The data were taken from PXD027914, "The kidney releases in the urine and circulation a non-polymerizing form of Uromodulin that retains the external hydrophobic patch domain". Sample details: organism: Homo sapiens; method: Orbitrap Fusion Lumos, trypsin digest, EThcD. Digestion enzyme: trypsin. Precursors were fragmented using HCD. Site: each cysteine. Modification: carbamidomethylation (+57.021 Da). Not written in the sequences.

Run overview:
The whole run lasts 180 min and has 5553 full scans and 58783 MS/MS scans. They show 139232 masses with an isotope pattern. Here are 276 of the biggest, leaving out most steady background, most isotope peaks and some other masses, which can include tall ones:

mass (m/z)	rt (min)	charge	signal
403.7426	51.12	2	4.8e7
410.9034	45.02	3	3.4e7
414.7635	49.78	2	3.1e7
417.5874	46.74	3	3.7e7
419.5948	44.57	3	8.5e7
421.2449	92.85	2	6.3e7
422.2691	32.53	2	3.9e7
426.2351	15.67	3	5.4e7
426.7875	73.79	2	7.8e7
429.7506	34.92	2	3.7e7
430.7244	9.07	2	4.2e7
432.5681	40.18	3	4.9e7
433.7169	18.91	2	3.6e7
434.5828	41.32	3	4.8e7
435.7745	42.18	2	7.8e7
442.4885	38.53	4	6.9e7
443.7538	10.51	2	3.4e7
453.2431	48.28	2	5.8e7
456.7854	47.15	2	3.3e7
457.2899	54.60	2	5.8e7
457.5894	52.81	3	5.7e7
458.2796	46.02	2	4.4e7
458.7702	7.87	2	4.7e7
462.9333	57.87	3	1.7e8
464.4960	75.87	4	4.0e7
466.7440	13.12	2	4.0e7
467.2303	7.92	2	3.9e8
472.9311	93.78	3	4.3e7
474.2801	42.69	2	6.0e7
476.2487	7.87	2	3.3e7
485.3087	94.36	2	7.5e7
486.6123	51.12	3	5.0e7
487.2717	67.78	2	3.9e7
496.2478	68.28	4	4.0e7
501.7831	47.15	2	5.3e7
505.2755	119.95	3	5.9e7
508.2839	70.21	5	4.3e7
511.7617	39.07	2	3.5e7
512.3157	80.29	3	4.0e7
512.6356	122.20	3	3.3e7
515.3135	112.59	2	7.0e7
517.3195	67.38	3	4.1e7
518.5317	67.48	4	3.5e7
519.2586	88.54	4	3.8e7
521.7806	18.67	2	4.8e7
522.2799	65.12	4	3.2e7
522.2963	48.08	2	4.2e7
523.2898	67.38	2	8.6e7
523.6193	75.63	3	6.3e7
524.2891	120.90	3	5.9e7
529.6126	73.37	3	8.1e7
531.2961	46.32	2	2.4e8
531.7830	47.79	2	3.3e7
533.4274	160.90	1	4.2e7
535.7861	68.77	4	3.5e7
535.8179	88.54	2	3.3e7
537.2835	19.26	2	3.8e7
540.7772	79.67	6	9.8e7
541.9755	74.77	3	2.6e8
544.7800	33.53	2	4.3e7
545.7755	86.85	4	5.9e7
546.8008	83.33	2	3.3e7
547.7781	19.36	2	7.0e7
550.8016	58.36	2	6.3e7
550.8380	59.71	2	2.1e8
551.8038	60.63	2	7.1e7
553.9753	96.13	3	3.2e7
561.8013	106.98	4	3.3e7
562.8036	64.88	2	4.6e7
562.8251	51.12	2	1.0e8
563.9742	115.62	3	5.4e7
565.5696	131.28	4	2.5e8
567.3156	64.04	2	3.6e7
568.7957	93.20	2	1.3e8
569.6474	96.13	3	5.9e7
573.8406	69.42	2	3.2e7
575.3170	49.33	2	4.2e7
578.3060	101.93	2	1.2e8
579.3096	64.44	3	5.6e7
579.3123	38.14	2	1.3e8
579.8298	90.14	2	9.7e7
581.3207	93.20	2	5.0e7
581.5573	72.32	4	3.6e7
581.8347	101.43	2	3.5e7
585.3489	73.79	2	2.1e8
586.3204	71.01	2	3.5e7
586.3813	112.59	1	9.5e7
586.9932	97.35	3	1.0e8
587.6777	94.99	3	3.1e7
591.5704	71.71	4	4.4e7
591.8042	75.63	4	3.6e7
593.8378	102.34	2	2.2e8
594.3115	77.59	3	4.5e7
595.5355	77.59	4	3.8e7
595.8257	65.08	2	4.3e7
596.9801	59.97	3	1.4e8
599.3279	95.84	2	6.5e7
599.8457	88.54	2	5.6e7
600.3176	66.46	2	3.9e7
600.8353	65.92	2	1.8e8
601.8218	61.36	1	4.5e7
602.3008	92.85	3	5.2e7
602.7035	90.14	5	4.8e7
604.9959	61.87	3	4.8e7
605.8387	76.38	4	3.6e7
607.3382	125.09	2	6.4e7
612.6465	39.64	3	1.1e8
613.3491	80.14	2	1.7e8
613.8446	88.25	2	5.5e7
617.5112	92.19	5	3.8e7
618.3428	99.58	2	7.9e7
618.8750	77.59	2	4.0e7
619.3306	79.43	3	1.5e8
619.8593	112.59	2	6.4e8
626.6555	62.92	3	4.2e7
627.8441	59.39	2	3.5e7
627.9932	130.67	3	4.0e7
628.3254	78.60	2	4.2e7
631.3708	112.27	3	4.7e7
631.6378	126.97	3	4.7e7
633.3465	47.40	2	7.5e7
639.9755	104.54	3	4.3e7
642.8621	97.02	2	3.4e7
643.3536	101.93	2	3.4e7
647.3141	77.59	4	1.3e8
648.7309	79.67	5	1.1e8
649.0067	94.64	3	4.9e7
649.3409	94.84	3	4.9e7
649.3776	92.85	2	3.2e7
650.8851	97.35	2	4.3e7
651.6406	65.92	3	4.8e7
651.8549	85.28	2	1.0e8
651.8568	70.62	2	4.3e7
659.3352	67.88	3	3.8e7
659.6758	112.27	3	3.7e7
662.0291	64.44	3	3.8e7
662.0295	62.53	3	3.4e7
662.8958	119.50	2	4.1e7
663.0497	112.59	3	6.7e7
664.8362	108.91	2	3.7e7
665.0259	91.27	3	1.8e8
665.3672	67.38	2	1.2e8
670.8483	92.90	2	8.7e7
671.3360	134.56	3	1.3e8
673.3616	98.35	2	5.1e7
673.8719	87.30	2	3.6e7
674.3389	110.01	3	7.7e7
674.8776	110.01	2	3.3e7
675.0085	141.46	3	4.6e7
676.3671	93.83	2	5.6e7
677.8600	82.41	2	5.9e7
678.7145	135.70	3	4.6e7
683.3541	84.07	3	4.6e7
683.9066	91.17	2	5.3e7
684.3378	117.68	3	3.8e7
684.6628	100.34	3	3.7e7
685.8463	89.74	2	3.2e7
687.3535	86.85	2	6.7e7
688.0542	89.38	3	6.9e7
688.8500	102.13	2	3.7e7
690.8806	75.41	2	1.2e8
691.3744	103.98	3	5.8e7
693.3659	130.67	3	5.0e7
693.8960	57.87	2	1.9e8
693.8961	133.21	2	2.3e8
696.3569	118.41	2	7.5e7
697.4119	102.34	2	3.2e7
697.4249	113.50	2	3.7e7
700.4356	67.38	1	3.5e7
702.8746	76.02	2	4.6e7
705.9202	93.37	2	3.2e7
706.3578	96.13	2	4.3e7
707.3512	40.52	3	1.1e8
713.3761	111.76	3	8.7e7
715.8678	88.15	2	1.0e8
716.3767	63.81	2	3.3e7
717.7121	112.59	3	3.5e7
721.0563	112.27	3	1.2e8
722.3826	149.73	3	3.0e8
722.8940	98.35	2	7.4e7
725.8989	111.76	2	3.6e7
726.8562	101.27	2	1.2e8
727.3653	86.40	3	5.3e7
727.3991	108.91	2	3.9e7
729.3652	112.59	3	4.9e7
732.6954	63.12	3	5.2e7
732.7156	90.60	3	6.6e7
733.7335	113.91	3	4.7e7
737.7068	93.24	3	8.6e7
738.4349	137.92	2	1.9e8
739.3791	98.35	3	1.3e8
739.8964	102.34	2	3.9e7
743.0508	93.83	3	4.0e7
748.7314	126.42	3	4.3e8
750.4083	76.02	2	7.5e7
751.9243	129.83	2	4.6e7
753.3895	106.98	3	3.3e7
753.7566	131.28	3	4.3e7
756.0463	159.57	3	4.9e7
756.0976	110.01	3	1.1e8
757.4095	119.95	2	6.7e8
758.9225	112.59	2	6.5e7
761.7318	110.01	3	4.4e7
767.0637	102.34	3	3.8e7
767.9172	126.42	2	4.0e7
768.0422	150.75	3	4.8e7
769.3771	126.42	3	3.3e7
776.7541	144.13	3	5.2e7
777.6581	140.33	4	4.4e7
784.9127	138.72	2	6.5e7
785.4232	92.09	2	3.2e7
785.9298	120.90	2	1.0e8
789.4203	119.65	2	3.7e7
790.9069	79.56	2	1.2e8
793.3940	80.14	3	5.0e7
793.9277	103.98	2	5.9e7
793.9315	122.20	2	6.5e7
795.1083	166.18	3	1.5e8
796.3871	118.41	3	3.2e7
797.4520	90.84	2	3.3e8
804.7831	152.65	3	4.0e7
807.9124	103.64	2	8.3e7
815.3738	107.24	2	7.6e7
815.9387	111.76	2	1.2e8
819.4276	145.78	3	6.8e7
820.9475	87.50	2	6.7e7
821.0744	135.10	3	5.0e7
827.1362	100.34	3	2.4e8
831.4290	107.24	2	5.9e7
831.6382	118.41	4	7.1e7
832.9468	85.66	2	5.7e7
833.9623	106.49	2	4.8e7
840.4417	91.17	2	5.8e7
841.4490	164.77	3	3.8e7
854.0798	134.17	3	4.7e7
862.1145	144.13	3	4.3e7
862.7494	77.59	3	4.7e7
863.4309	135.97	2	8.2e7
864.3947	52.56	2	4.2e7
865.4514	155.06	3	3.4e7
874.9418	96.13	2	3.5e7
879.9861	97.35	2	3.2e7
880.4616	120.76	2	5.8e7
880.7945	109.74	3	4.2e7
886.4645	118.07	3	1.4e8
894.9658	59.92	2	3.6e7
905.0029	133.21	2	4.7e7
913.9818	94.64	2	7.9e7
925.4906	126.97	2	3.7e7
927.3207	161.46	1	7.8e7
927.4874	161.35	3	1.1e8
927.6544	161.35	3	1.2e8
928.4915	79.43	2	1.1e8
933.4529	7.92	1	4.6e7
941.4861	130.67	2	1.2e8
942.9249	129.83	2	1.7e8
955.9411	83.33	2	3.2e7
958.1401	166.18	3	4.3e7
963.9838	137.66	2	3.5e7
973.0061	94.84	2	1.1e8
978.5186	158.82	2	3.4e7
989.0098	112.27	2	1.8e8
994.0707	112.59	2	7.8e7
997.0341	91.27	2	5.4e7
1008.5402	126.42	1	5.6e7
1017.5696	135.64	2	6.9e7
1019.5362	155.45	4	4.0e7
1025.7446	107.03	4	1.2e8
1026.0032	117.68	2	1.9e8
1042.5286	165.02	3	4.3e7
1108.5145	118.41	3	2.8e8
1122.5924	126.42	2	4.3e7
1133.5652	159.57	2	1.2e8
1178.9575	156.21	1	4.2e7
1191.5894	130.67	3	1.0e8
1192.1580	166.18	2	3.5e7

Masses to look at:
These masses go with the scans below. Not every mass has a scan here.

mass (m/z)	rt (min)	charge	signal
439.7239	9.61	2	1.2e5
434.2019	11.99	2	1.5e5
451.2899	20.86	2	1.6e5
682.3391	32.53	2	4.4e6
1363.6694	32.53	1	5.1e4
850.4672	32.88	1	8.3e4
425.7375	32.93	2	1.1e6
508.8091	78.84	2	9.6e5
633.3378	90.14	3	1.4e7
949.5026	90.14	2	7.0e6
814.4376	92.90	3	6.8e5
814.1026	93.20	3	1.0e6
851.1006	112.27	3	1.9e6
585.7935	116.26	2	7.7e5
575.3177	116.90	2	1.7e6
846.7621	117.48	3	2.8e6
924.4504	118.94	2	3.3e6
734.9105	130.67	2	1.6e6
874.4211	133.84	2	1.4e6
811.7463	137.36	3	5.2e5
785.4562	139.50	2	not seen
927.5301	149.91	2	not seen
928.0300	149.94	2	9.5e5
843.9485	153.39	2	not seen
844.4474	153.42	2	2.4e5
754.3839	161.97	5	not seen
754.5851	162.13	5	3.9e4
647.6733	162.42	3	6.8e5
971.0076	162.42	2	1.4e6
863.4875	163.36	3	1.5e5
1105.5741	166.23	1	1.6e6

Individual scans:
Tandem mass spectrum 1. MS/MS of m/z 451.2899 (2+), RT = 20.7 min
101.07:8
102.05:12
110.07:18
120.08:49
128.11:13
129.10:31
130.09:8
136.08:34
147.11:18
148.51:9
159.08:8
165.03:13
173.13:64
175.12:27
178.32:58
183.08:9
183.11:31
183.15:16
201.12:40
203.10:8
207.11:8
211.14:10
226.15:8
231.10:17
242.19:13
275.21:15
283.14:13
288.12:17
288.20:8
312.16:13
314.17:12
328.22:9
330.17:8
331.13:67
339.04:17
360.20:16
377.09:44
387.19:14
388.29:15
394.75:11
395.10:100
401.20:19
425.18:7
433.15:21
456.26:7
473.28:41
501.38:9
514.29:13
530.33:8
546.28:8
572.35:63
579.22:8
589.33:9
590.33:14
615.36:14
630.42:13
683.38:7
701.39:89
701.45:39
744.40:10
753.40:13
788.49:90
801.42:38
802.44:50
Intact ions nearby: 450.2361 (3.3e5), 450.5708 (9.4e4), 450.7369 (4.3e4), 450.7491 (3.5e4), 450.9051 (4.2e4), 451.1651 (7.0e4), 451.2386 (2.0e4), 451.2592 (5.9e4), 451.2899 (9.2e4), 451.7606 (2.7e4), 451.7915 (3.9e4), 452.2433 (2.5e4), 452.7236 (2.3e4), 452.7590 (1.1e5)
Top hit: ISAEILKK (prob. 0.99)
Peak annotations: {"147.11": "y1", "275.21": "y2", "388.29": "y3", "501.38": "y4", "630.42": "y5", "701.45": "y6", "788.49": "y7", "394.75": "y7^2", "201.12": "b2", "401.20": "b4", "514.29": "b5", "129.10": "y1-H2O", "130.09": "y1-NH3", "183.11": "b2-H2O", "173.13": "a2", "288.12": "int SAE", "314.17": "int AEI", "102.05": "Imm-E"}

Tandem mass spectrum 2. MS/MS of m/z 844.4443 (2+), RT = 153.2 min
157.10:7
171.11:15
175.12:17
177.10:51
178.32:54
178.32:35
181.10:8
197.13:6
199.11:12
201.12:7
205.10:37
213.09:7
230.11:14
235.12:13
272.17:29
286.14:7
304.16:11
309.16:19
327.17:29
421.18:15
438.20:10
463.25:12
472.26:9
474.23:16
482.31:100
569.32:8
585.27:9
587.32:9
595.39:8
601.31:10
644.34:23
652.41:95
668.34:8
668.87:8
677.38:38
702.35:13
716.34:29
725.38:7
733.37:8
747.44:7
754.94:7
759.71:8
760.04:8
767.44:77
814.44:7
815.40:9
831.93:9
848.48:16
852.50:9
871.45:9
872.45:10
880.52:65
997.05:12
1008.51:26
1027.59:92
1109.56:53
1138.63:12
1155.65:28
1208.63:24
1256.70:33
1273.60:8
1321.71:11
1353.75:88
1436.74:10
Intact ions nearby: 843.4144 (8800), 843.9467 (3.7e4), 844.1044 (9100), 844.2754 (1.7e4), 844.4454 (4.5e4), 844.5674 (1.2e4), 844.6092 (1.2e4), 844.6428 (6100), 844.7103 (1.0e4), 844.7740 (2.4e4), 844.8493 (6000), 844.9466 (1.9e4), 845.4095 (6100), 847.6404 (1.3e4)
Top hit: GFEPTQFLDGLPLPR at M+1 (prob. 0.99)
Peak annotations: {"175.12": "y1", "272.17": "y2", "482.31": "y4", "595.39": "y5", "652.41": "y6", "767.44": "y7", "880.52": "y8", "1027.59": "y9", "1155.65": "y10", "1256.70": "y11", "1353.75": "y12", "677.38": "y12^2", "205.10": "b2", "1138.63": "y10-NH3", "569.32": "y10-H2O^2", "668.87": "y12-NH3^2", "177.10": "a2", "171.11": "int GL", "181.10": "int PT-H2O", "199.11": "int PT", "230.11": "int TQ", "286.14": "int LDG", "309.16": "int PTQ-H2O", "327.17": "int PTQ", "474.23": "int PTQF", "587.32": "int PTQFL", "702.35": "int PTQFLD"}

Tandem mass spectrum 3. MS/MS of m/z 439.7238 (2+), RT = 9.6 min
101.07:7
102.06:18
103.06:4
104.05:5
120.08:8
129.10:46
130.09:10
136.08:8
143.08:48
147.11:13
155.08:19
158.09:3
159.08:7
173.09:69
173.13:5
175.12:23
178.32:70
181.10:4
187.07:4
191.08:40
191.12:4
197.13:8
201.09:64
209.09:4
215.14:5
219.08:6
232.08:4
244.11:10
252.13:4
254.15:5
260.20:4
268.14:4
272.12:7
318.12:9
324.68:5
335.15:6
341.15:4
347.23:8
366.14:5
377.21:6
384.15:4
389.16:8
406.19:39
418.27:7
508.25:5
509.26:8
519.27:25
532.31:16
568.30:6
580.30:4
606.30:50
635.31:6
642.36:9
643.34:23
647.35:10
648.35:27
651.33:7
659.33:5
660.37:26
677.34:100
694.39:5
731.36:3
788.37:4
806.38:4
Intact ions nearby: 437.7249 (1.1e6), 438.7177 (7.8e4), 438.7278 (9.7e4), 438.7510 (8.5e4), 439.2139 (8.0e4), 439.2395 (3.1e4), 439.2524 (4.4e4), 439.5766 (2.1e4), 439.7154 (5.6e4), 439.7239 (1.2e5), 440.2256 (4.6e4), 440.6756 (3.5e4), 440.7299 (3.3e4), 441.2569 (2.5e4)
Top hit: SMQNASLK (prob. 0.65); SMQNASIK (prob. 0.35)
I/L variants: identical fragment masses.
Peak annotations (best match): {"147.11": "y1", "260.20": "y2", "347.23": "y3", "418.27": "y4", "532.31": "y5", "660.37": "y6", "219.08": "b2", "129.10": "y1-H2O", "130.09": "y1-NH3", "642.36": "y6-H2O", "643.34": "y6-NH3", "191.08": "a2", "101.07": "Imm-Q", "104.05": "Imm-M"}

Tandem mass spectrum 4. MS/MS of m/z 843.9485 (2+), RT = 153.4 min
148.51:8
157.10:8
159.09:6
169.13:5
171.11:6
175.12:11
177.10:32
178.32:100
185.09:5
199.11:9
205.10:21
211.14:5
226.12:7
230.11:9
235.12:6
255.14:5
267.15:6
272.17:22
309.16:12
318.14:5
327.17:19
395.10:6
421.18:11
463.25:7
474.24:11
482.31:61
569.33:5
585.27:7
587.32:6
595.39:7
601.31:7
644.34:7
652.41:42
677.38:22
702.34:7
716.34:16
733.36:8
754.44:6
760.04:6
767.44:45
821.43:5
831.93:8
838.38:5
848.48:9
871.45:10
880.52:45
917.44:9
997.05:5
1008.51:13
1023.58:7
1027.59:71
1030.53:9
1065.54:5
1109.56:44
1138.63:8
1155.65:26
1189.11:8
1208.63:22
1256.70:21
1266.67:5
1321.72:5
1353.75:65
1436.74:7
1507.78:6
Top hit: GFEPTQFLDGLPLPR (prob. 0.99)
Peak annotations: {"175.12": "y1", "272.17": "y2", "482.31": "y4", "595.39": "y5", "652.41": "y6", "767.44": "y7", "880.52": "y8", "1027.59": "y9", "1155.65": "y10", "1256.70": "y11", "1353.75": "y12", "677.38": "y12^2", "205.10": "b2", "255.14": "y2-NH3", "1138.63": "y10-NH3", "569.33": "y10-H2O^2", "177.10": "a2", "171.11": "int GL", "199.11": "int PT", "211.14": "int LP", "230.11": "int TQ", "309.16": "int PTQ-H2O", "327.17": "int PTQ", "474.24": "int PTQF", "587.32": "int PTQFL", "702.34": "int PTQFLD"}

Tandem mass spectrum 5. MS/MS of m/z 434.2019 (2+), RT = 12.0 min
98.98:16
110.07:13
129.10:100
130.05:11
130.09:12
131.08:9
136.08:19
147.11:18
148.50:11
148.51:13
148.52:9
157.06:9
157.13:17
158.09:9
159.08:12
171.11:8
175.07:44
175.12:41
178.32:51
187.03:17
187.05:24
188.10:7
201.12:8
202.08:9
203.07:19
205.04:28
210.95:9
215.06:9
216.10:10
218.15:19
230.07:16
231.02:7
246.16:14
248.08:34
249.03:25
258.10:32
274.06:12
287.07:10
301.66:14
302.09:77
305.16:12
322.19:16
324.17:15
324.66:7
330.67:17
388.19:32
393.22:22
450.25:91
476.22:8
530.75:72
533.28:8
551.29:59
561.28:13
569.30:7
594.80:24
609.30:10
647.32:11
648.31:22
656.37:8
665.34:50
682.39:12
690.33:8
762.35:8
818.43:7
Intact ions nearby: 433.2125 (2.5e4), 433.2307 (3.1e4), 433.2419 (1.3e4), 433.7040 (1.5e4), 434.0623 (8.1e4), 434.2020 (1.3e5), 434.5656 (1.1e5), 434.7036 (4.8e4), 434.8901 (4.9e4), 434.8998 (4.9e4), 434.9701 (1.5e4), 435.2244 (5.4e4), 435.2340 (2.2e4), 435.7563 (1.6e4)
Top hit: DSNTGAFR (prob. 0.99)
Peak annotations: {"175.12": "y1", "322.19": "y2", "393.22": "y3", "450.25": "y4", "551.29": "y5", "665.34": "y6", "203.07": "b2", "158.09": "y1-NH3", "305.16": "y2-NH3", "533.28": "y5-H2O", "647.32": "y6-H2O", "648.31": "y6-NH3", "324.17": "y6-H2O^2", "324.66": "y6-NH3^2", "175.07": "a2"}

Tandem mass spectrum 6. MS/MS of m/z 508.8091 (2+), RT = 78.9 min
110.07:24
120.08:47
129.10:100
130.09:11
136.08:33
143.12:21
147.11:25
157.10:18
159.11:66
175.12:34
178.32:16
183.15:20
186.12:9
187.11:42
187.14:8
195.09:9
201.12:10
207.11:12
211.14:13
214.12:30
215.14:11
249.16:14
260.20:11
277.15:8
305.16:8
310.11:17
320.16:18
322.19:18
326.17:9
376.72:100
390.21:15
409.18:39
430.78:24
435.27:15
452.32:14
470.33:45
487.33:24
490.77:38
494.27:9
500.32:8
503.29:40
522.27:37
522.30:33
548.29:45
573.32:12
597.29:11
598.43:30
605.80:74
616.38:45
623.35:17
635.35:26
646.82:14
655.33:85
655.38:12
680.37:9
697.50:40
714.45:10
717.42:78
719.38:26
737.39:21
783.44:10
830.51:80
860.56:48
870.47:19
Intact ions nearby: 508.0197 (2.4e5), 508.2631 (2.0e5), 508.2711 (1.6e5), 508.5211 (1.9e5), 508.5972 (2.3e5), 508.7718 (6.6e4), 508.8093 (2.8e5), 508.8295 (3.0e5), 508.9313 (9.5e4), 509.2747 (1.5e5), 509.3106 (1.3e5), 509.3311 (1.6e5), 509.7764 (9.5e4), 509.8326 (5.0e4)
Top hit: SVLTLLQSR (prob. 0.99)
Peak annotations: {"175.12": "y1", "390.21": "y3", "503.29": "y4", "616.38": "y5", "717.42": "y6", "830.51": "y7", "187.11": "b2", "159.11": "a2"}
Probable co-eluting peptide: HGDVILKPLDGM[+15.9949]GGTSIFR (4+, m/z 508.02): b2 195.09, b3 310.11, y2 322.19, b4 409.18, y3 435.27, b5 522.27, y4 522.30, y5 623.35, b6 635.35, y6 680.37, y7 737.39

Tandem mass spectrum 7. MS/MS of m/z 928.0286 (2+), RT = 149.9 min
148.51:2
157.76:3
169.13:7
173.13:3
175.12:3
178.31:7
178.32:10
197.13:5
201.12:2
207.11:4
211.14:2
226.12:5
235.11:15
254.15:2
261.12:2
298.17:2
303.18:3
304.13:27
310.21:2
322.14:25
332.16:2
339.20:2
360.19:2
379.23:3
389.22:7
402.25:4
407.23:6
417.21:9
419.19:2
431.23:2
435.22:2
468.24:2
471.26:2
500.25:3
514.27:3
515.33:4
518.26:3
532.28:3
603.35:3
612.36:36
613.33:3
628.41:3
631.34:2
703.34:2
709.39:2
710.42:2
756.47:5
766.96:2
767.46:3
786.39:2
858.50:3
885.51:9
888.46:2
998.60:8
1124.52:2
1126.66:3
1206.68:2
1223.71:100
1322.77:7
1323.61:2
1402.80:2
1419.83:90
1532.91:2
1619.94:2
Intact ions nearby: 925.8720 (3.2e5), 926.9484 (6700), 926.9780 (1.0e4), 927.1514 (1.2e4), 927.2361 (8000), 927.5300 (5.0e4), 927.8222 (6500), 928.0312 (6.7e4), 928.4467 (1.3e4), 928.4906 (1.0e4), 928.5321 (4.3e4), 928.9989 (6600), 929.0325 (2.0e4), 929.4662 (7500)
Top hit: YASLPVPQLEQLLVQR at M+1 (prob. 0.99)
Peak annotations: {"175.12": "y1", "303.18": "y2", "402.25": "y3", "515.33": "y4", "628.41": "y5", "756.47": "y6", "885.51": "y7", "998.60": "y8", "1126.66": "y9", "1223.71": "y10", "612.36": "y10^2", "1322.77": "y11", "1419.83": "y12", "710.42": "y12^2", "1532.91": "y13", "766.96": "y13^2", "1619.94": "y14", "235.11": "b2", "322.14": "b3", "435.22": "b4", "532.28": "b5", "631.34": "b6", "1206.68": "y10-NH3", "603.35": "y10-H2O^2", "1402.80": "y12-NH3", "304.13": "b3-H2O", "417.21": "b4-H2O", "514.27": "b5-H2O", "613.33": "b6-H2O", "207.11": "a2", "407.23": "a4", "169.13": "int PV-CO", "173.13": "int SL-CO", "197.13": "int PV", "201.12": "int SL", "211.14": "int LP", "226.12": "int PQ", "298.17": "int SLP", "310.21": "int LPV", "339.20": "int PQL", "468.24": "int PQLE", "709.39": "int PQLEQL", "767.46": "y13^2 13C"}

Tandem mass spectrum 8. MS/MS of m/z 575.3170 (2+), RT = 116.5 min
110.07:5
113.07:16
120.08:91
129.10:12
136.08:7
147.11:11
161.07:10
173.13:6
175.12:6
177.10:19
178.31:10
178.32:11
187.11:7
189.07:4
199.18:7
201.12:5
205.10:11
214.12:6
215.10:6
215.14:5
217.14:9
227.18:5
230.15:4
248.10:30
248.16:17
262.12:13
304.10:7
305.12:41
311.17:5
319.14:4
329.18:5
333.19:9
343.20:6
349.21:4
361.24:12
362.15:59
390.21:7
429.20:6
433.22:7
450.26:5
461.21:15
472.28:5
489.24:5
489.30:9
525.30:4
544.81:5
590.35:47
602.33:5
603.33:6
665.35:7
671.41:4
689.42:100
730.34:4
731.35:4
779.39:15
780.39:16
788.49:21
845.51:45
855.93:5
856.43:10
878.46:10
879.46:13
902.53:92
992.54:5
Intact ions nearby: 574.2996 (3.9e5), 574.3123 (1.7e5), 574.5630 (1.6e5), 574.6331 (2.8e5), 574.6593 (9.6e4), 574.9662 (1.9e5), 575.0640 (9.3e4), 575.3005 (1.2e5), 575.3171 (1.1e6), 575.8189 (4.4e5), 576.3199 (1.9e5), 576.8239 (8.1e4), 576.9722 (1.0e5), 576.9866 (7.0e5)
Top hit: [+43.0058]-GFGGVVTQLTK (prob. 0.90)
Peak annotations: {"147.11": "y1", "248.16": "y2", "361.24": "y3", "489.30": "y4", "590.35": "y5", "689.42": "y6", "788.49": "y7", "845.51": "y8", "902.53": "y9", "525.30": "y10^2", "248.10": "b2", "305.12": "b3", "362.15": "b4", "461.21": "b5", "129.10": "y1-H2O", "230.15": "y2-H2O", "472.28": "y4-NH3", "671.41": "y6-H2O", "433.22": "a5", "173.13": "int VT-CO", "177.10": "int FG-CO", "201.12": "int VT", "205.10": "int FG", "214.12": "int GGV", "215.14": "int LT", "262.12": "int FGG", "311.17": "int VTQ-H2O", "329.18": "int VTQ", "343.20": "int TQL", "120.08": "Imm-F"}

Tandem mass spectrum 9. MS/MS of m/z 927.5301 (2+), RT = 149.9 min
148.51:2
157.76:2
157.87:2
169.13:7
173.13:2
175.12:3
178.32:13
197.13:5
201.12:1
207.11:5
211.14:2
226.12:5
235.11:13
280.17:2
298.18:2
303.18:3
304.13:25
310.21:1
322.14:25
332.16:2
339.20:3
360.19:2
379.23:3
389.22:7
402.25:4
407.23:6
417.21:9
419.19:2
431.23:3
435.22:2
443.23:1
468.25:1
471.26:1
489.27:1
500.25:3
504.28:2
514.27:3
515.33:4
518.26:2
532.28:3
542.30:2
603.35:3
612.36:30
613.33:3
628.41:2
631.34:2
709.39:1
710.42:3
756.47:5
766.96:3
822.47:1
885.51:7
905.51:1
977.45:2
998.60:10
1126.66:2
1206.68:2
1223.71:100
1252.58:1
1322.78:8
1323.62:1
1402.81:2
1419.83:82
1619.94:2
Top hit: YASLPVPQLEQLLVQR (prob. 0.99)
Peak annotations: {"175.12": "y1", "303.18": "y2", "402.25": "y3", "515.33": "y4", "628.41": "y5", "756.47": "y6", "885.51": "y7", "998.60": "y8", "1126.66": "y9", "1223.71": "y10", "612.36": "y10^2", "1322.78": "y11", "1419.83": "y12", "710.42": "y12^2", "766.96": "y13^2", "1619.94": "y14", "235.11": "b2", "322.14": "b3", "435.22": "b4", "532.28": "b5", "631.34": "b6", "1206.68": "y10-NH3", "603.35": "y10-H2O^2", "1402.81": "y12-NH3", "304.13": "b3-H2O", "417.21": "b4-H2O", "514.27": "b5-H2O", "613.33": "b6-H2O", "207.11": "a2", "407.23": "a4", "504.28": "a5", "169.13": "int PV-CO", "173.13": "int SL-CO", "197.13": "int PV", "201.12": "int SL", "211.14": "int LP", "226.12": "int PQ", "280.17": "int SLP-H2O", "298.18": "int SLP", "310.21": "int LPV", "339.20": "int PQL", "468.25": "int PQLE", "709.39": "int PQLEQL"}

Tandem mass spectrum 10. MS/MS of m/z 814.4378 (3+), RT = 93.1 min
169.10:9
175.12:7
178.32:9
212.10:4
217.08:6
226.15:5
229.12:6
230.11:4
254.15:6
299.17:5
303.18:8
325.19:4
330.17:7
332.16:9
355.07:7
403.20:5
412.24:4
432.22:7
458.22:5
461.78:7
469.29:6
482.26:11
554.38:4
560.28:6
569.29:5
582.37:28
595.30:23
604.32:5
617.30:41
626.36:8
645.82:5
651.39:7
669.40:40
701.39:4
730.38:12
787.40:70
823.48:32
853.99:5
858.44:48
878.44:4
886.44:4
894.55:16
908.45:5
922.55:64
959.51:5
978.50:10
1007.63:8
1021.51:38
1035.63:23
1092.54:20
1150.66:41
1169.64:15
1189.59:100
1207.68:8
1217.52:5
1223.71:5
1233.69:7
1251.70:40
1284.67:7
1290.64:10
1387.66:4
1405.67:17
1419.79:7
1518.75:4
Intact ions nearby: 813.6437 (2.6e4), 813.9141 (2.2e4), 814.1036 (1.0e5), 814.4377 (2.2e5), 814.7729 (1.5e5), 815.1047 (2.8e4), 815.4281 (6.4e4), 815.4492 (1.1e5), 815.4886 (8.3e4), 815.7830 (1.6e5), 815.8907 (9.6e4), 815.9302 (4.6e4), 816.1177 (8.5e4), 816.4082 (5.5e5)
Top hit: RVNVISPGVIDTPAYAGLGQEQR at M+1 (prob. 0.99)
Peak annotations: {"175.12": "y1", "303.18": "y2", "432.22": "y3", "560.28": "y4", "617.30": "y5", "730.38": "y6", "787.40": "y7", "858.44": "y8", "1021.51": "y9", "1092.54": "y10", "1189.59": "y11", "595.30": "y11^2", "1290.64": "y12", "645.82": "y12^2", "1405.67": "y13", "1518.75": "y14", "469.29": "b4", "582.37": "b5", "669.40": "b6", "823.48": "b8", "412.24": "b8^2", "922.55": "b9", "461.78": "b9^2", "1035.63": "b10", "1150.66": "b11", "1251.70": "b12", "626.36": "b12^2", "1419.79": "b14", "1387.66": "y13-H2O", "651.39": "b6-H2O", "1233.69": "b12-H2O", "701.39": "b14-H2O^2", "554.38": "a5", "894.55": "a9", "1007.63": "a10", "1223.71": "a12", "169.10": "int PA", "217.08": "int DT", "229.12": "int ID", "254.15": "int PGV", "299.17": "int LGQ", "330.17": "int IDT", "332.16": "int PAY", "403.20": "int PAYA", "482.26": "int PGVID"}

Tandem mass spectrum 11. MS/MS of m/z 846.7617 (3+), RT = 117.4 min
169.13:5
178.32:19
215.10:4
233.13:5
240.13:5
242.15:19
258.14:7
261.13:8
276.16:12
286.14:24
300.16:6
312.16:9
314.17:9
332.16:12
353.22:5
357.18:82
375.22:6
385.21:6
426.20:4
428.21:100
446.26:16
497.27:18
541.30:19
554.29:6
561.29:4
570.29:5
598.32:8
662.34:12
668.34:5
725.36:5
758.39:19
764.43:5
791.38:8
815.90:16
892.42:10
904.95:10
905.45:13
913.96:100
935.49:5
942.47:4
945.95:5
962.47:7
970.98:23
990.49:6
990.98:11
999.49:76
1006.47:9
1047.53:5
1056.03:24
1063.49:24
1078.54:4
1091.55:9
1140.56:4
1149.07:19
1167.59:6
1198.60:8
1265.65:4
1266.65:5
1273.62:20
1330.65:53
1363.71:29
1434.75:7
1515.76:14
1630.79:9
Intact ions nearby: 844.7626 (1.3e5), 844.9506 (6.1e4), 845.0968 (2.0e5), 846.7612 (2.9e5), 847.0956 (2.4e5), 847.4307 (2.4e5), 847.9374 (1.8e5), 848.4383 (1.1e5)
Top hit: [+43.0058]-VVDALGNPVDGKGPLGNTETDAVEK (prob. 0.85); none of these (prob. 0.15)
Peak annotations: {"276.16": "y2", "375.22": "y3", "446.26": "y4", "561.29": "y5", "662.34": "y6", "791.38": "y7", "892.42": "y8", "1006.47": "y9", "1063.49": "y10", "1273.62": "y12", "1330.65": "y13", "1515.76": "y15", "758.39": "y15^2", "1630.79": "y16", "815.90": "y16^2", "913.96": "y18^2", "970.98": "y19^2", "999.49": "y20^2", "1056.03": "y21^2", "1091.55": "y22^2", "1149.07": "y23^2", "1198.60": "y24^2", "242.15": "b2", "357.18": "b3", "428.21": "b4", "541.30": "b5", "598.32": "b6", "1265.65": "b13", "258.14": "y2-H2O", "904.95": "y18-H2O^2", "905.45": "y18-NH3^2", "962.47": "y19-NH3^2", "990.49": "y20-H2O^2", "990.98": "y20-NH3^2", "1047.53": "y21-NH3^2", "1140.56": "y23-NH3^2", "215.10": "int VD", "286.14": "int VDA", "300.16": "int DAL", "312.16": "int PVD", "426.20": "int NPVD", "497.27": "int PVDGK", "554.29": "int PVDGKG", "1266.65": "b13 13C"}

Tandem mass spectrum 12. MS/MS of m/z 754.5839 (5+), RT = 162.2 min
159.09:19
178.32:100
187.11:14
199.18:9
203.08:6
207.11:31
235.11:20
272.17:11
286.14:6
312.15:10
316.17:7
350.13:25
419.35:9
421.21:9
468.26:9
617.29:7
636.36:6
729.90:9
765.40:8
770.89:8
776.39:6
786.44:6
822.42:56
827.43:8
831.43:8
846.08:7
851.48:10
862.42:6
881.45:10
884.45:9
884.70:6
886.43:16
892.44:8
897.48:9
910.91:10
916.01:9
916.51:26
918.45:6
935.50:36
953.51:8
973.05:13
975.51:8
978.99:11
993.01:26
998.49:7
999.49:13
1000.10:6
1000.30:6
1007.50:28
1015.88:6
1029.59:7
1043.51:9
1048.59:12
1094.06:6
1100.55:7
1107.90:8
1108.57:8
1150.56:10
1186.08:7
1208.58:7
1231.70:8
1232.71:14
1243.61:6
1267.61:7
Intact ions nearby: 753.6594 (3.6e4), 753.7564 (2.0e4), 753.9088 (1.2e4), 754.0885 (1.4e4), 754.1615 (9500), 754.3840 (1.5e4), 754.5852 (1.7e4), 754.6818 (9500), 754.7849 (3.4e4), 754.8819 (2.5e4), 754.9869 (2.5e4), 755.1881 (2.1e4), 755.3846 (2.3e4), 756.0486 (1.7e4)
Top hit: YADVDCSVGIHPLDLKPGEAPALDWLLGELNHPR at M+1 (prob. 0.90)
Peak annotations: {"272.17": "y2", "636.36": "y5", "765.40": "y6", "822.42": "y7", "935.50": "y8", "468.26": "y8^2", "1048.59": "y9", "993.01": "y18^2", "953.51": "y26^3", "235.11": "b2", "350.13": "b3", "892.44": "b16^2", "1267.61": "b24^2", "207.11": "a2", "286.14": "int ADV", "159.09": "Imm-W"}

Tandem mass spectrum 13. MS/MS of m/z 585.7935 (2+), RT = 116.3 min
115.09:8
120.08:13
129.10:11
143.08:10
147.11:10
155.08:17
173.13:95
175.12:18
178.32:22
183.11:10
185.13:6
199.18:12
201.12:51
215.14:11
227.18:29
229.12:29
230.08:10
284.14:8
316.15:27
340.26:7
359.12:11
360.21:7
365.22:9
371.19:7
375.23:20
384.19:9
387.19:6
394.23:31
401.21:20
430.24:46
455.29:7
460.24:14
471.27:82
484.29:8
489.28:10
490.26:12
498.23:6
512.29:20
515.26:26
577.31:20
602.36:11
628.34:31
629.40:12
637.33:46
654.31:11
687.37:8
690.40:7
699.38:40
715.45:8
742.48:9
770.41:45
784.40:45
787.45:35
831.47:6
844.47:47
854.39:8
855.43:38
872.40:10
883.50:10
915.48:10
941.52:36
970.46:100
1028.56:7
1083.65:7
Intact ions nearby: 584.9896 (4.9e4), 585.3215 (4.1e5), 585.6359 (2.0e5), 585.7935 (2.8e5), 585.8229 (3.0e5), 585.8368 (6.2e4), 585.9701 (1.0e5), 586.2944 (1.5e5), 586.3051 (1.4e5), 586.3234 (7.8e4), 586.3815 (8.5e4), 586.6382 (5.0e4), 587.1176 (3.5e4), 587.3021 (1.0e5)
Top hit: SLDAFFDLSR (prob. 0.99)
Peak annotations: {"175.12": "y1", "375.23": "y3", "490.26": "y4", "637.33": "y5", "784.40": "y6", "855.43": "y7", "970.46": "y8", "201.12": "b2", "316.15": "b3", "387.19": "b4", "384.19": "y6-NH3^2", "183.11": "b2-H2O", "173.13": "a2", "120.08": "Imm-F"}
Probable co-eluting peptide: NDELTVAEIAALNPER (3+, m/z 585.64): b2 230.08, b3 359.12, y3 401.21, y4 515.26, y5 628.34, y6 699.38, y7 770.41, b8 872.40, y8 883.50

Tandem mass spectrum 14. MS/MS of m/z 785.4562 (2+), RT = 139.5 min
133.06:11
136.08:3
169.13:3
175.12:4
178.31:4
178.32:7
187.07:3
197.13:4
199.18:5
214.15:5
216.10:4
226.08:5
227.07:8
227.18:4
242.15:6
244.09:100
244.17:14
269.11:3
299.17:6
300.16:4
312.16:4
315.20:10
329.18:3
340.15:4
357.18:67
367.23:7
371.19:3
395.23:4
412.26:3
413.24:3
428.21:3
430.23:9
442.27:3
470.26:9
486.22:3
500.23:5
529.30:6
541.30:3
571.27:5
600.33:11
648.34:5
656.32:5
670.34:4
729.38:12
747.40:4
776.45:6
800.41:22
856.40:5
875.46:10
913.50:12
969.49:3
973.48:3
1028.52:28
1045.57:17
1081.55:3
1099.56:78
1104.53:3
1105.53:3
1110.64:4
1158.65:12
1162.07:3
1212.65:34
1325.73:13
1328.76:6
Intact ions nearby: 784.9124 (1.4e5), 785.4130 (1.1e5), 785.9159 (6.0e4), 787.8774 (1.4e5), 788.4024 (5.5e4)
Top hit: QLGILGLGAVGMEIAK (prob. 0.98)
Peak annotations: {"648.34": "y6", "747.40": "y7", "875.46": "y9", "1045.57": "y11", "1158.65": "y12", "1328.76": "y14", "242.15": "b2", "299.17": "b3", "412.26": "b4", "1110.64": "b12", "442.27": "y4-H2O", "395.23": "b4-NH3", "214.15": "a2", "776.45": "prec-H2O^2"}
Probable co-eluting peptide: DQLIADLAEAVDAPK (2+, m/z 784.91): b2 244.09, y2 244.17, y3 315.20, b3 357.18, y4 430.23, b4 470.26, y5 529.30, b5 541.30, y6 600.33, b6 656.32, y7 729.38, y8 800.41, y9 913.50, b9 969.49, y10 1028.52, y11 1099.56, y12 1212.65, y13 1325.73

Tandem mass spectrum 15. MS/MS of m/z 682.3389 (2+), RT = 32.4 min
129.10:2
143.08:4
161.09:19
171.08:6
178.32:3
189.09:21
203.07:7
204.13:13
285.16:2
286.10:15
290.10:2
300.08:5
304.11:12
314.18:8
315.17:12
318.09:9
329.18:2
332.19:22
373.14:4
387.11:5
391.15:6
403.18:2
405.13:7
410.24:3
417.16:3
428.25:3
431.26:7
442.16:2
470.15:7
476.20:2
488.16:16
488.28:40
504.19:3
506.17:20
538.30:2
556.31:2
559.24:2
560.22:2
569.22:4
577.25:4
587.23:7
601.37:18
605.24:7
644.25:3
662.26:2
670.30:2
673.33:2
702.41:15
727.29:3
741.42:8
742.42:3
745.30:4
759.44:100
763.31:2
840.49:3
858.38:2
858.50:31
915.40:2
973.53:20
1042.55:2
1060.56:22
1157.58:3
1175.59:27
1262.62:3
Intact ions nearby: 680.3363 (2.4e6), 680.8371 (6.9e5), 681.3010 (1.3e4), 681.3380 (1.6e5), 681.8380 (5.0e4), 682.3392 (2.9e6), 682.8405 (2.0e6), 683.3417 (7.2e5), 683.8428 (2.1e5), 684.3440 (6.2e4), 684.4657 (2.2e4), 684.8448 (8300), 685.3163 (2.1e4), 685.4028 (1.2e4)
Top hit: TSDSDVGTIGVQGK (prob. 0.99)
Peak annotations: {"204.13": "y2", "332.19": "y3", "431.26": "y4", "488.28": "y5", "601.37": "y6", "702.41": "y7", "759.44": "y8", "858.50": "y9", "973.53": "y10", "1060.56": "y11", "1175.59": "y12", "1262.62": "y13", "189.09": "b2", "304.11": "b3", "391.15": "b4", "506.17": "b5", "605.24": "b6", "662.26": "b7", "763.31": "b8", "129.10": "y1-H2O", "314.18": "y3-H2O", "315.17": "y3-NH3", "741.42": "y8-H2O", "840.49": "y9-H2O", "1042.55": "y11-H2O", "1157.58": "y12-H2O", "171.08": "b2-H2O", "286.10": "b3-H2O", "373.14": "b4-H2O", "488.16": "b5-H2O", "587.23": "b6-H2O", "644.25": "b7-H2O", "745.30": "b8-H2O", "858.38": "b9-H2O", "915.40": "b10-H2O", "161.09": "a2", "577.25": "a6", "673.33": "prec-H2O^2", "203.07": "int SD", "285.16": "int GVQ", "290.10": "int SDS", "300.08": "int DSD-H2O", "318.09": "int DSD", "329.18": "int GTIG", "405.13": "int SDSD", "417.16": "int DSDV"}

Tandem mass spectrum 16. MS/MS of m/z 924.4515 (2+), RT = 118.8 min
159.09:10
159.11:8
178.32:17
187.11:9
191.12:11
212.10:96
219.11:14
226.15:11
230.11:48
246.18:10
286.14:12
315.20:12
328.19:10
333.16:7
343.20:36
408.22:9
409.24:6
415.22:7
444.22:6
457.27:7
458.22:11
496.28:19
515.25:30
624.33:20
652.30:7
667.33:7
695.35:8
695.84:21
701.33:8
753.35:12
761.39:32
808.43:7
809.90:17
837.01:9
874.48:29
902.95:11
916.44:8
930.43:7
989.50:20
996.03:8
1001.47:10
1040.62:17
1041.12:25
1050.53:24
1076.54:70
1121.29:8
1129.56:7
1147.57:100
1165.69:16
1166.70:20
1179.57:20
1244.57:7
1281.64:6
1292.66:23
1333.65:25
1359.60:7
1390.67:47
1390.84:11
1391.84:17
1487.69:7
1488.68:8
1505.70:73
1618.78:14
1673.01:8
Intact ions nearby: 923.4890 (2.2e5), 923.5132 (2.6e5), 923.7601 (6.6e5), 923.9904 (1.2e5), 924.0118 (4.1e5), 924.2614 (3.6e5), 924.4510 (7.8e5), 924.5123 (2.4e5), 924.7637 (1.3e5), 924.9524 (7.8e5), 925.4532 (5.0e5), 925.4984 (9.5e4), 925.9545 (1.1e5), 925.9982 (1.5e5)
Top hit: unassigned

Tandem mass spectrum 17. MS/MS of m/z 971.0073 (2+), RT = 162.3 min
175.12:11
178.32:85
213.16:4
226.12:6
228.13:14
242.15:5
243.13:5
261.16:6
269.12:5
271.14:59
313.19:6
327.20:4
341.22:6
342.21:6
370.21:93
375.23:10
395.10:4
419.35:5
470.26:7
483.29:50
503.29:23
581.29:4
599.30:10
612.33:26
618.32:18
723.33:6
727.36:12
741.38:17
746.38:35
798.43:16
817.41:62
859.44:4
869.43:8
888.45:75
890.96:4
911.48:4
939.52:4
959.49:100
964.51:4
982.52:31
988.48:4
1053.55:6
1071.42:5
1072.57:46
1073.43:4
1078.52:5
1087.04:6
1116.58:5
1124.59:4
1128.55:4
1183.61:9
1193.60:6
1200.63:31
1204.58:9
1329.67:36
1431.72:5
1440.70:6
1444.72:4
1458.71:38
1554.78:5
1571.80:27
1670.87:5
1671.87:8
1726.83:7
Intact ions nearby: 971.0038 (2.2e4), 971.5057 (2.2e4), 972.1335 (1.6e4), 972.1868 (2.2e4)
Top hit: [+43.0058]-VQVLEEQLAAAQDQSLR (prob. 0.85); none of these (prob. 0.15)
Peak annotations: {"175.12": "y1", "375.23": "y3", "503.29": "y4", "618.32": "y5", "746.38": "y6", "817.41": "y7", "888.45": "y8", "959.49": "y9", "1072.57": "y10", "1200.63": "y11", "1329.67": "y12", "1458.71": "y13", "1571.80": "y14", "1670.87": "y15", "271.14": "b2", "370.21": "b3", "483.29": "b4", "612.33": "b5", "741.38": "b6", "869.43": "b7", "982.52": "b8", "1053.55": "b9", "1124.59": "b10", "1183.61": "y11-NH3", "1440.70": "y13-H2O", "1554.78": "y14-NH3", "890.96": "y16-H2O^2", "964.51": "b8-H2O", "342.21": "a3", "213.16": "int VL", "228.13": "int QV", "242.15": "int QL", "243.13": "int LE", "313.19": "int QLA", "327.20": "int LAAA", "341.22": "int QVL", "470.26": "int QVLE", "1671.87": "y15 13C"}

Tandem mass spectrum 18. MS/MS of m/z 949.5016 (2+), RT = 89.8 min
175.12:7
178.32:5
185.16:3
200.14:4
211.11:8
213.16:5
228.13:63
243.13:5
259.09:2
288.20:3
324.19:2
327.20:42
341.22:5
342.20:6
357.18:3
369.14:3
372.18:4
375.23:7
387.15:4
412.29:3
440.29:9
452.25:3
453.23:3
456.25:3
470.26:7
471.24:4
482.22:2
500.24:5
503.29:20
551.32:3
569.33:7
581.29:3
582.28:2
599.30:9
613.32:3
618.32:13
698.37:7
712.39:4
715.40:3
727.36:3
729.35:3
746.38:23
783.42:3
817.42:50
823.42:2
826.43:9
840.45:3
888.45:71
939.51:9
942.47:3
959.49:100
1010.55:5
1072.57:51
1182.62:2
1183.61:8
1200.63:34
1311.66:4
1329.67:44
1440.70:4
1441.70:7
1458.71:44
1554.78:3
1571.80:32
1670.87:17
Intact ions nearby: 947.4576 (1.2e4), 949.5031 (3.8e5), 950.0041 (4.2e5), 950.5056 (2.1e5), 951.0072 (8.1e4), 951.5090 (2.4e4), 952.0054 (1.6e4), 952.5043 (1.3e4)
Relative to scan 17, the neutral mass is about 43.01 Da lighter. Shared peaks include that scan's y8, y9, y10, y11, y12, y13, y14 and y15. Moved by the same mass: scan 17's b2 to 228.13, b3 to 327.20, b4 to 440.29, b5 to 569.33, b6 to 698.37.
Top hit: VQVLEEQLAAAQDQSLR (prob. 0.99)
Peak annotations: {"175.12": "y1", "288.20": "y2", "375.23": "y3", "503.29": "y4", "618.32": "y5", "746.38": "y6", "817.42": "y7", "888.45": "y8", "959.49": "y9", "1072.57": "y10", "1200.63": "y11", "1329.67": "y12", "1458.71": "y13", "1571.80": "y14", "1670.87": "y15", "228.13": "b2", "327.20": "b3", "440.29": "b4", "569.33": "b5", "698.37": "b6", "826.43": "b7", "939.51": "b8", "1010.55": "b9", "729.35": "y6-NH3", "942.47": "y9-NH3", "471.24": "y9-H2O^2", "1182.62": "y11-H2O", "1183.61": "y11-NH3", "1311.66": "y12-H2O", "1440.70": "y13-H2O", "1441.70": "y13-NH3", "1554.78": "y14-NH3", "211.11": "b2-NH3", "551.32": "b5-H2O", "200.14": "a2", "412.29": "a4", "185.16": "int VL-CO", "213.16": "int VL", "243.13": "int LE", "259.09": "int EE", "324.19": "int VLE-H2O", "341.22": "int QVL", "342.20": "int VLE", "369.14": "int EEQ-H2O", "372.18": "int LEE", "387.15": "int EEQ", "470.26": "int QVLE", "500.24": "int LEEQ"}

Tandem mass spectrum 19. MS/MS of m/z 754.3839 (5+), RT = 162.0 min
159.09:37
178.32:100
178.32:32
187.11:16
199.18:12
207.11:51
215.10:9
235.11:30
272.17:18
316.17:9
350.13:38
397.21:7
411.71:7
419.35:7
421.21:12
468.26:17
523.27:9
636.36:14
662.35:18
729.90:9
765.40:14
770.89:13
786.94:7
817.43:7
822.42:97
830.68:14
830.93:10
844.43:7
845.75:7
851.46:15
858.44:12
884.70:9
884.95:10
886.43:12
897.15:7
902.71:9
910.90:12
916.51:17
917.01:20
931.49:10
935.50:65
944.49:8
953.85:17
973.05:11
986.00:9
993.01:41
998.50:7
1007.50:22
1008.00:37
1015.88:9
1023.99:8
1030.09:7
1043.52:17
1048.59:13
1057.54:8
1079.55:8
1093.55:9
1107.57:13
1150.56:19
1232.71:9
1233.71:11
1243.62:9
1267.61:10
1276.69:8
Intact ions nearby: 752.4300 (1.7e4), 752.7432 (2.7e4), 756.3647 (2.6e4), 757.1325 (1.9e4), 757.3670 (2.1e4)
Top hit: YADVDCSVGIHPLDLKPGEAPALDWLLGELNHPR (prob. 0.90)
Peak annotations: {"272.17": "y2", "523.27": "y4", "636.36": "y5", "765.40": "y6", "822.42": "y7", "411.71": "y7^2", "935.50": "y8", "468.26": "y8^2", "1048.59": "y9", "851.46": "y15^2", "944.49": "y17^2", "993.01": "y18^2", "662.35": "y18^3", "235.11": "b2", "350.13": "b3", "1267.61": "b24^2", "207.11": "a2", "187.11": "int SV", "215.10": "int DV", "397.21": "int PALD", "159.09": "Imm-W"}

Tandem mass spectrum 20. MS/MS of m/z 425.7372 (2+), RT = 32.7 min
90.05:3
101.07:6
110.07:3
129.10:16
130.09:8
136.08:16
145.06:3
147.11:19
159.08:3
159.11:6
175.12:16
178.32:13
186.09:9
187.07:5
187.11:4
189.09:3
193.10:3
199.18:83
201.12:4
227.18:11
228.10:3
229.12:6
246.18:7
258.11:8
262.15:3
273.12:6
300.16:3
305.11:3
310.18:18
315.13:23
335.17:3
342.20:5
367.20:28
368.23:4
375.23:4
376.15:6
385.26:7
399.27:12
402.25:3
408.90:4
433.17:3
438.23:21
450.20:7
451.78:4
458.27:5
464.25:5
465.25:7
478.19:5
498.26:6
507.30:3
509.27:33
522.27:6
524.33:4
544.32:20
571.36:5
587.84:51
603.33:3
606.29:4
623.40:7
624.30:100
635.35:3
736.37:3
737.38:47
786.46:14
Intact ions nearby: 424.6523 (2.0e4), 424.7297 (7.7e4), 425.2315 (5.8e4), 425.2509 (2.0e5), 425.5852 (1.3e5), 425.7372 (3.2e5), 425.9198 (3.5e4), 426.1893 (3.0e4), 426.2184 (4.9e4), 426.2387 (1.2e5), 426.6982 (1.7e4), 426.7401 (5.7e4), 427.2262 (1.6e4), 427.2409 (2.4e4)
Top hit: LLDAAGYK (prob. 0.99)
Peak annotations: {"147.11": "y1", "310.18": "y2", "367.20": "y3", "438.23": "y4", "509.27": "y5", "624.30": "y6", "737.38": "y7", "227.18": "b2", "342.20": "b3", "129.10": "y1-H2O", "130.09": "y1-NH3", "606.29": "y6-H2O", "199.18": "a2", "159.08": "int DA-CO", "187.07": "int DA", "201.12": "int LD-CO", "229.12": "int LD", "258.11": "int DAA", "300.16": "int LDA", "315.13": "int DAAG", "136.08": "Imm-Y"}

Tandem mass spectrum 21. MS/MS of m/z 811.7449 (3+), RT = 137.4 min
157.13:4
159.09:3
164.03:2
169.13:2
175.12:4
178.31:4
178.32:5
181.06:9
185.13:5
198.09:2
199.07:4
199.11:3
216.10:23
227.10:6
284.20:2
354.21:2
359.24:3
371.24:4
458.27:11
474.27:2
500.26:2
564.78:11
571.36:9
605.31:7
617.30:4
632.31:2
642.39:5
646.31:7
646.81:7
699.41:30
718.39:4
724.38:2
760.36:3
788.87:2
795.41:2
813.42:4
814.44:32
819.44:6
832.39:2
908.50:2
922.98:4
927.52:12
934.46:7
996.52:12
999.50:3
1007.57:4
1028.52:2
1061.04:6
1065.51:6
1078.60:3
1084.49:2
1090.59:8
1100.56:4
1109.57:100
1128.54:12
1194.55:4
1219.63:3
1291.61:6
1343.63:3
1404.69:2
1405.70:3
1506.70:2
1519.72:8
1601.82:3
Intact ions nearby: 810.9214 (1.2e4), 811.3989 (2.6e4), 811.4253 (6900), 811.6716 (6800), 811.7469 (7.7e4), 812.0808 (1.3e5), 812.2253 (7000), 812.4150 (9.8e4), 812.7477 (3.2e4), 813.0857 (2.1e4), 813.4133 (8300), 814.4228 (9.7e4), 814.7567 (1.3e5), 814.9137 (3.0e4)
Top hit: SQPEFSRPVWEYLDGALSPVR (prob. 0.99)
Peak annotations: {"175.12": "y1", "371.24": "y3", "458.27": "y4", "571.36": "y5", "642.39": "y6", "699.41": "y7", "814.44": "y8", "927.52": "y9", "1090.59": "y10", "1219.63": "y11", "1405.70": "y12", "1601.82": "y14", "922.98": "y16^2", "996.52": "y17^2", "1061.04": "y18^2", "1109.57": "y19^2", "216.10": "b2", "832.39": "b7", "1028.52": "b9", "1343.63": "b11", "1506.70": "b12", "354.21": "y3-NH3", "1100.56": "y19-H2O^2", "198.09": "b2-H2O", "199.07": "b2-NH3", "157.13": "int AL-CO", "185.13": "int AL", "199.11": "int PE-CO", "227.10": "int PE", "617.30": "int PEFSR", "159.09": "Imm-W"}

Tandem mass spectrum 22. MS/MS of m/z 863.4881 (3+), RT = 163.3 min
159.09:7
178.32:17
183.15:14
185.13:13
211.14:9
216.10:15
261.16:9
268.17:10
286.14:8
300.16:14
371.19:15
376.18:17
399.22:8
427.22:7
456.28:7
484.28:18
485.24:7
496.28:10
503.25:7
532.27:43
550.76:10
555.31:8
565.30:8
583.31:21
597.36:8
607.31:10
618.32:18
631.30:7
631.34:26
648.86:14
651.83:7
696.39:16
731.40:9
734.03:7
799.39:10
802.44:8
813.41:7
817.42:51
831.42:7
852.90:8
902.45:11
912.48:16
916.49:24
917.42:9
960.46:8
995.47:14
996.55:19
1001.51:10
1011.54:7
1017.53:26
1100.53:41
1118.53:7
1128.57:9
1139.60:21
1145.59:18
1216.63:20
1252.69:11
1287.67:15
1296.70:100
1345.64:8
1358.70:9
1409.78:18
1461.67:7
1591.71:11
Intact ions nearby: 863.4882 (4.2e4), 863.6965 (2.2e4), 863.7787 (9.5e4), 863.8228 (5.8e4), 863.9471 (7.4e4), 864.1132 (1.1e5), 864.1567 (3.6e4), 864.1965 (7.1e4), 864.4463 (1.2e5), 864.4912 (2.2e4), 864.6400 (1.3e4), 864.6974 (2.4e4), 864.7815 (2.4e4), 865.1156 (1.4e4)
Top hit: IALGELPTVEGVIPVVVTFHDINR (prob. 0.90)
Peak annotations: {"902.45": "y7", "1001.51": "y8", "1296.70": "y11", "648.86": "y11^2", "1409.78": "y12", "996.55": "y18^2", "185.13": "b2", "484.28": "b5", "597.36": "b6", "696.39": "y12-H2O^2", "456.28": "a5", "286.14": "int VEG", "300.16": "int LGE", "371.19": "int ALGE", "399.22": "int EGVI", "427.22": "int PTVE", "583.31": "int PTVEGV"}
Probable co-eluting peptide: SQSSLQSLEASLAAAQTVWVGVDNK (3+, m/z 863.78): b2 216.10, y2 261.16, y3 376.18, b5 503.25, y5 532.27, b6 631.30, y6 631.34, y7 817.42, b8 831.42, y8 916.49, b9 960.46, y9 1017.53, b11 1118.53, y10 1145.59, y11 1216.63, y12 1287.67, y13 1358.70

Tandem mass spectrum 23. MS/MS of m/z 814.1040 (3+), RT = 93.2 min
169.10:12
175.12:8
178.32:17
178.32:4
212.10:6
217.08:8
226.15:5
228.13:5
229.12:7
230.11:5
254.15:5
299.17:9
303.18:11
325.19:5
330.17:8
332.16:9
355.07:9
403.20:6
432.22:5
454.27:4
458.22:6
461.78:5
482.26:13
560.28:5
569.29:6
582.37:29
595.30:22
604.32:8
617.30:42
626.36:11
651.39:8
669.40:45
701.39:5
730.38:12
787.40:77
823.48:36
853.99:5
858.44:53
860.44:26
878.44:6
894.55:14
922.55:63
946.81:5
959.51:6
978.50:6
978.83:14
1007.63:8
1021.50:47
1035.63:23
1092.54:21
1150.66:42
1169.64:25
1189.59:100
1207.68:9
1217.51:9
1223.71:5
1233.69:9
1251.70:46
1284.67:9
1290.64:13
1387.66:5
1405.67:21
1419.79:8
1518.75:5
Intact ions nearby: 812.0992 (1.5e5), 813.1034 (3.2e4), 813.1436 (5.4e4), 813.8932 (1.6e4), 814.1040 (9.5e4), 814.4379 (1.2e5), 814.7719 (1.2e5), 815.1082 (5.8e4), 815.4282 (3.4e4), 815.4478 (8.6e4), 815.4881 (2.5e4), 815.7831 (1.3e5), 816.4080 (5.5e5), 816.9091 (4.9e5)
Top hit: RVNVISPGVIDTPAYAGLGQEQR (prob. 0.99)
Peak annotations: {"175.12": "y1", "303.18": "y2", "432.22": "y3", "560.28": "y4", "617.30": "y5", "730.38": "y6", "787.40": "y7", "858.44": "y8", "1021.50": "y9", "1092.54": "y10", "1189.59": "y11", "595.30": "y11^2", "1290.64": "y12", "1405.67": "y13", "1518.75": "y14", "582.37": "b5", "669.40": "b6", "823.48": "b8", "922.55": "b9", "461.78": "b9^2", "1035.63": "b10", "1150.66": "b11", "1251.70": "b12", "626.36": "b12^2", "1419.79": "b14", "1387.66": "y13-H2O", "651.39": "b6-H2O", "1233.69": "b12-H2O", "701.39": "b14-H2O^2", "894.55": "a9", "1007.63": "a10", "1223.71": "a12", "169.10": "int PA", "217.08": "int DT", "228.13": "int GLG", "229.12": "int ID", "254.15": "int PGV", "299.17": "int LGQ", "330.17": "int IDT", "332.16": "int PAY", "403.20": "int PAYA", "482.26": "int PGVID"}

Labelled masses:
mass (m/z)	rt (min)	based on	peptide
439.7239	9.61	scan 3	SMQNASLK (I or L uncertain)
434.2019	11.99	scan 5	DSNTGAFR
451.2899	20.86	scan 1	ISAEILKK
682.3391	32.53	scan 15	TSDSDVGTIGVQGK
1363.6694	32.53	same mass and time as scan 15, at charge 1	TSDSDVGTIGVQGK
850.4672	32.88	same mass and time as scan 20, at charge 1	LLDAAGYK
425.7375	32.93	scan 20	LLDAAGYK
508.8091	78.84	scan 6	SVLTLLQSR
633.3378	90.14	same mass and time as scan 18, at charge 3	VQVLEEQLAAAQDQSLR
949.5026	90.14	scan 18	VQVLEEQLAAAQDQSLR
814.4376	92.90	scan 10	RVNVISPGVIDTPAYAGLGQEQR at M+1
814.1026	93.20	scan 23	RVNVISPGVIDTPAYAGLGQEQR
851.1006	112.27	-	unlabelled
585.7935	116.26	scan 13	SLDAFFDLSR
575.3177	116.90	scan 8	[+43.0058]-GFGGVVTQLTK
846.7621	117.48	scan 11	[+43.0058]-VVDALGNPVDGKGPLGNTETDAVEK
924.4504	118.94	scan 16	unlabelled
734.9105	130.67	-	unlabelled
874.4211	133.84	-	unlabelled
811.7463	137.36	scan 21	SQPEFSRPVWEYLDGALSPVR
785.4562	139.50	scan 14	QLGILGLGAVGMEIAK
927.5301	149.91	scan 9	YASLPVPQLEQLLVQR
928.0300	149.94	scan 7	YASLPVPQLEQLLVQR at M+1
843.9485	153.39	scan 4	GFEPTQFLDGLPLPR
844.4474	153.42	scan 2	GFEPTQFLDGLPLPR at M+1
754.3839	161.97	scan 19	YADVDCSVGIHPLDLKPGEAPALDWLLGELNHPR
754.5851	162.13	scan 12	YADVDCSVGIHPLDLKPGEAPALDWLLGELNHPR at M+1
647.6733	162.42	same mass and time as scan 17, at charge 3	[+43.0058]-VQVLEEQLAAAQDQSLR
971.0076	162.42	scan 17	[+43.0058]-VQVLEEQLAAAQDQSLR
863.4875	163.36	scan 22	IALGELPTVEGVIPVVVTFHDINR
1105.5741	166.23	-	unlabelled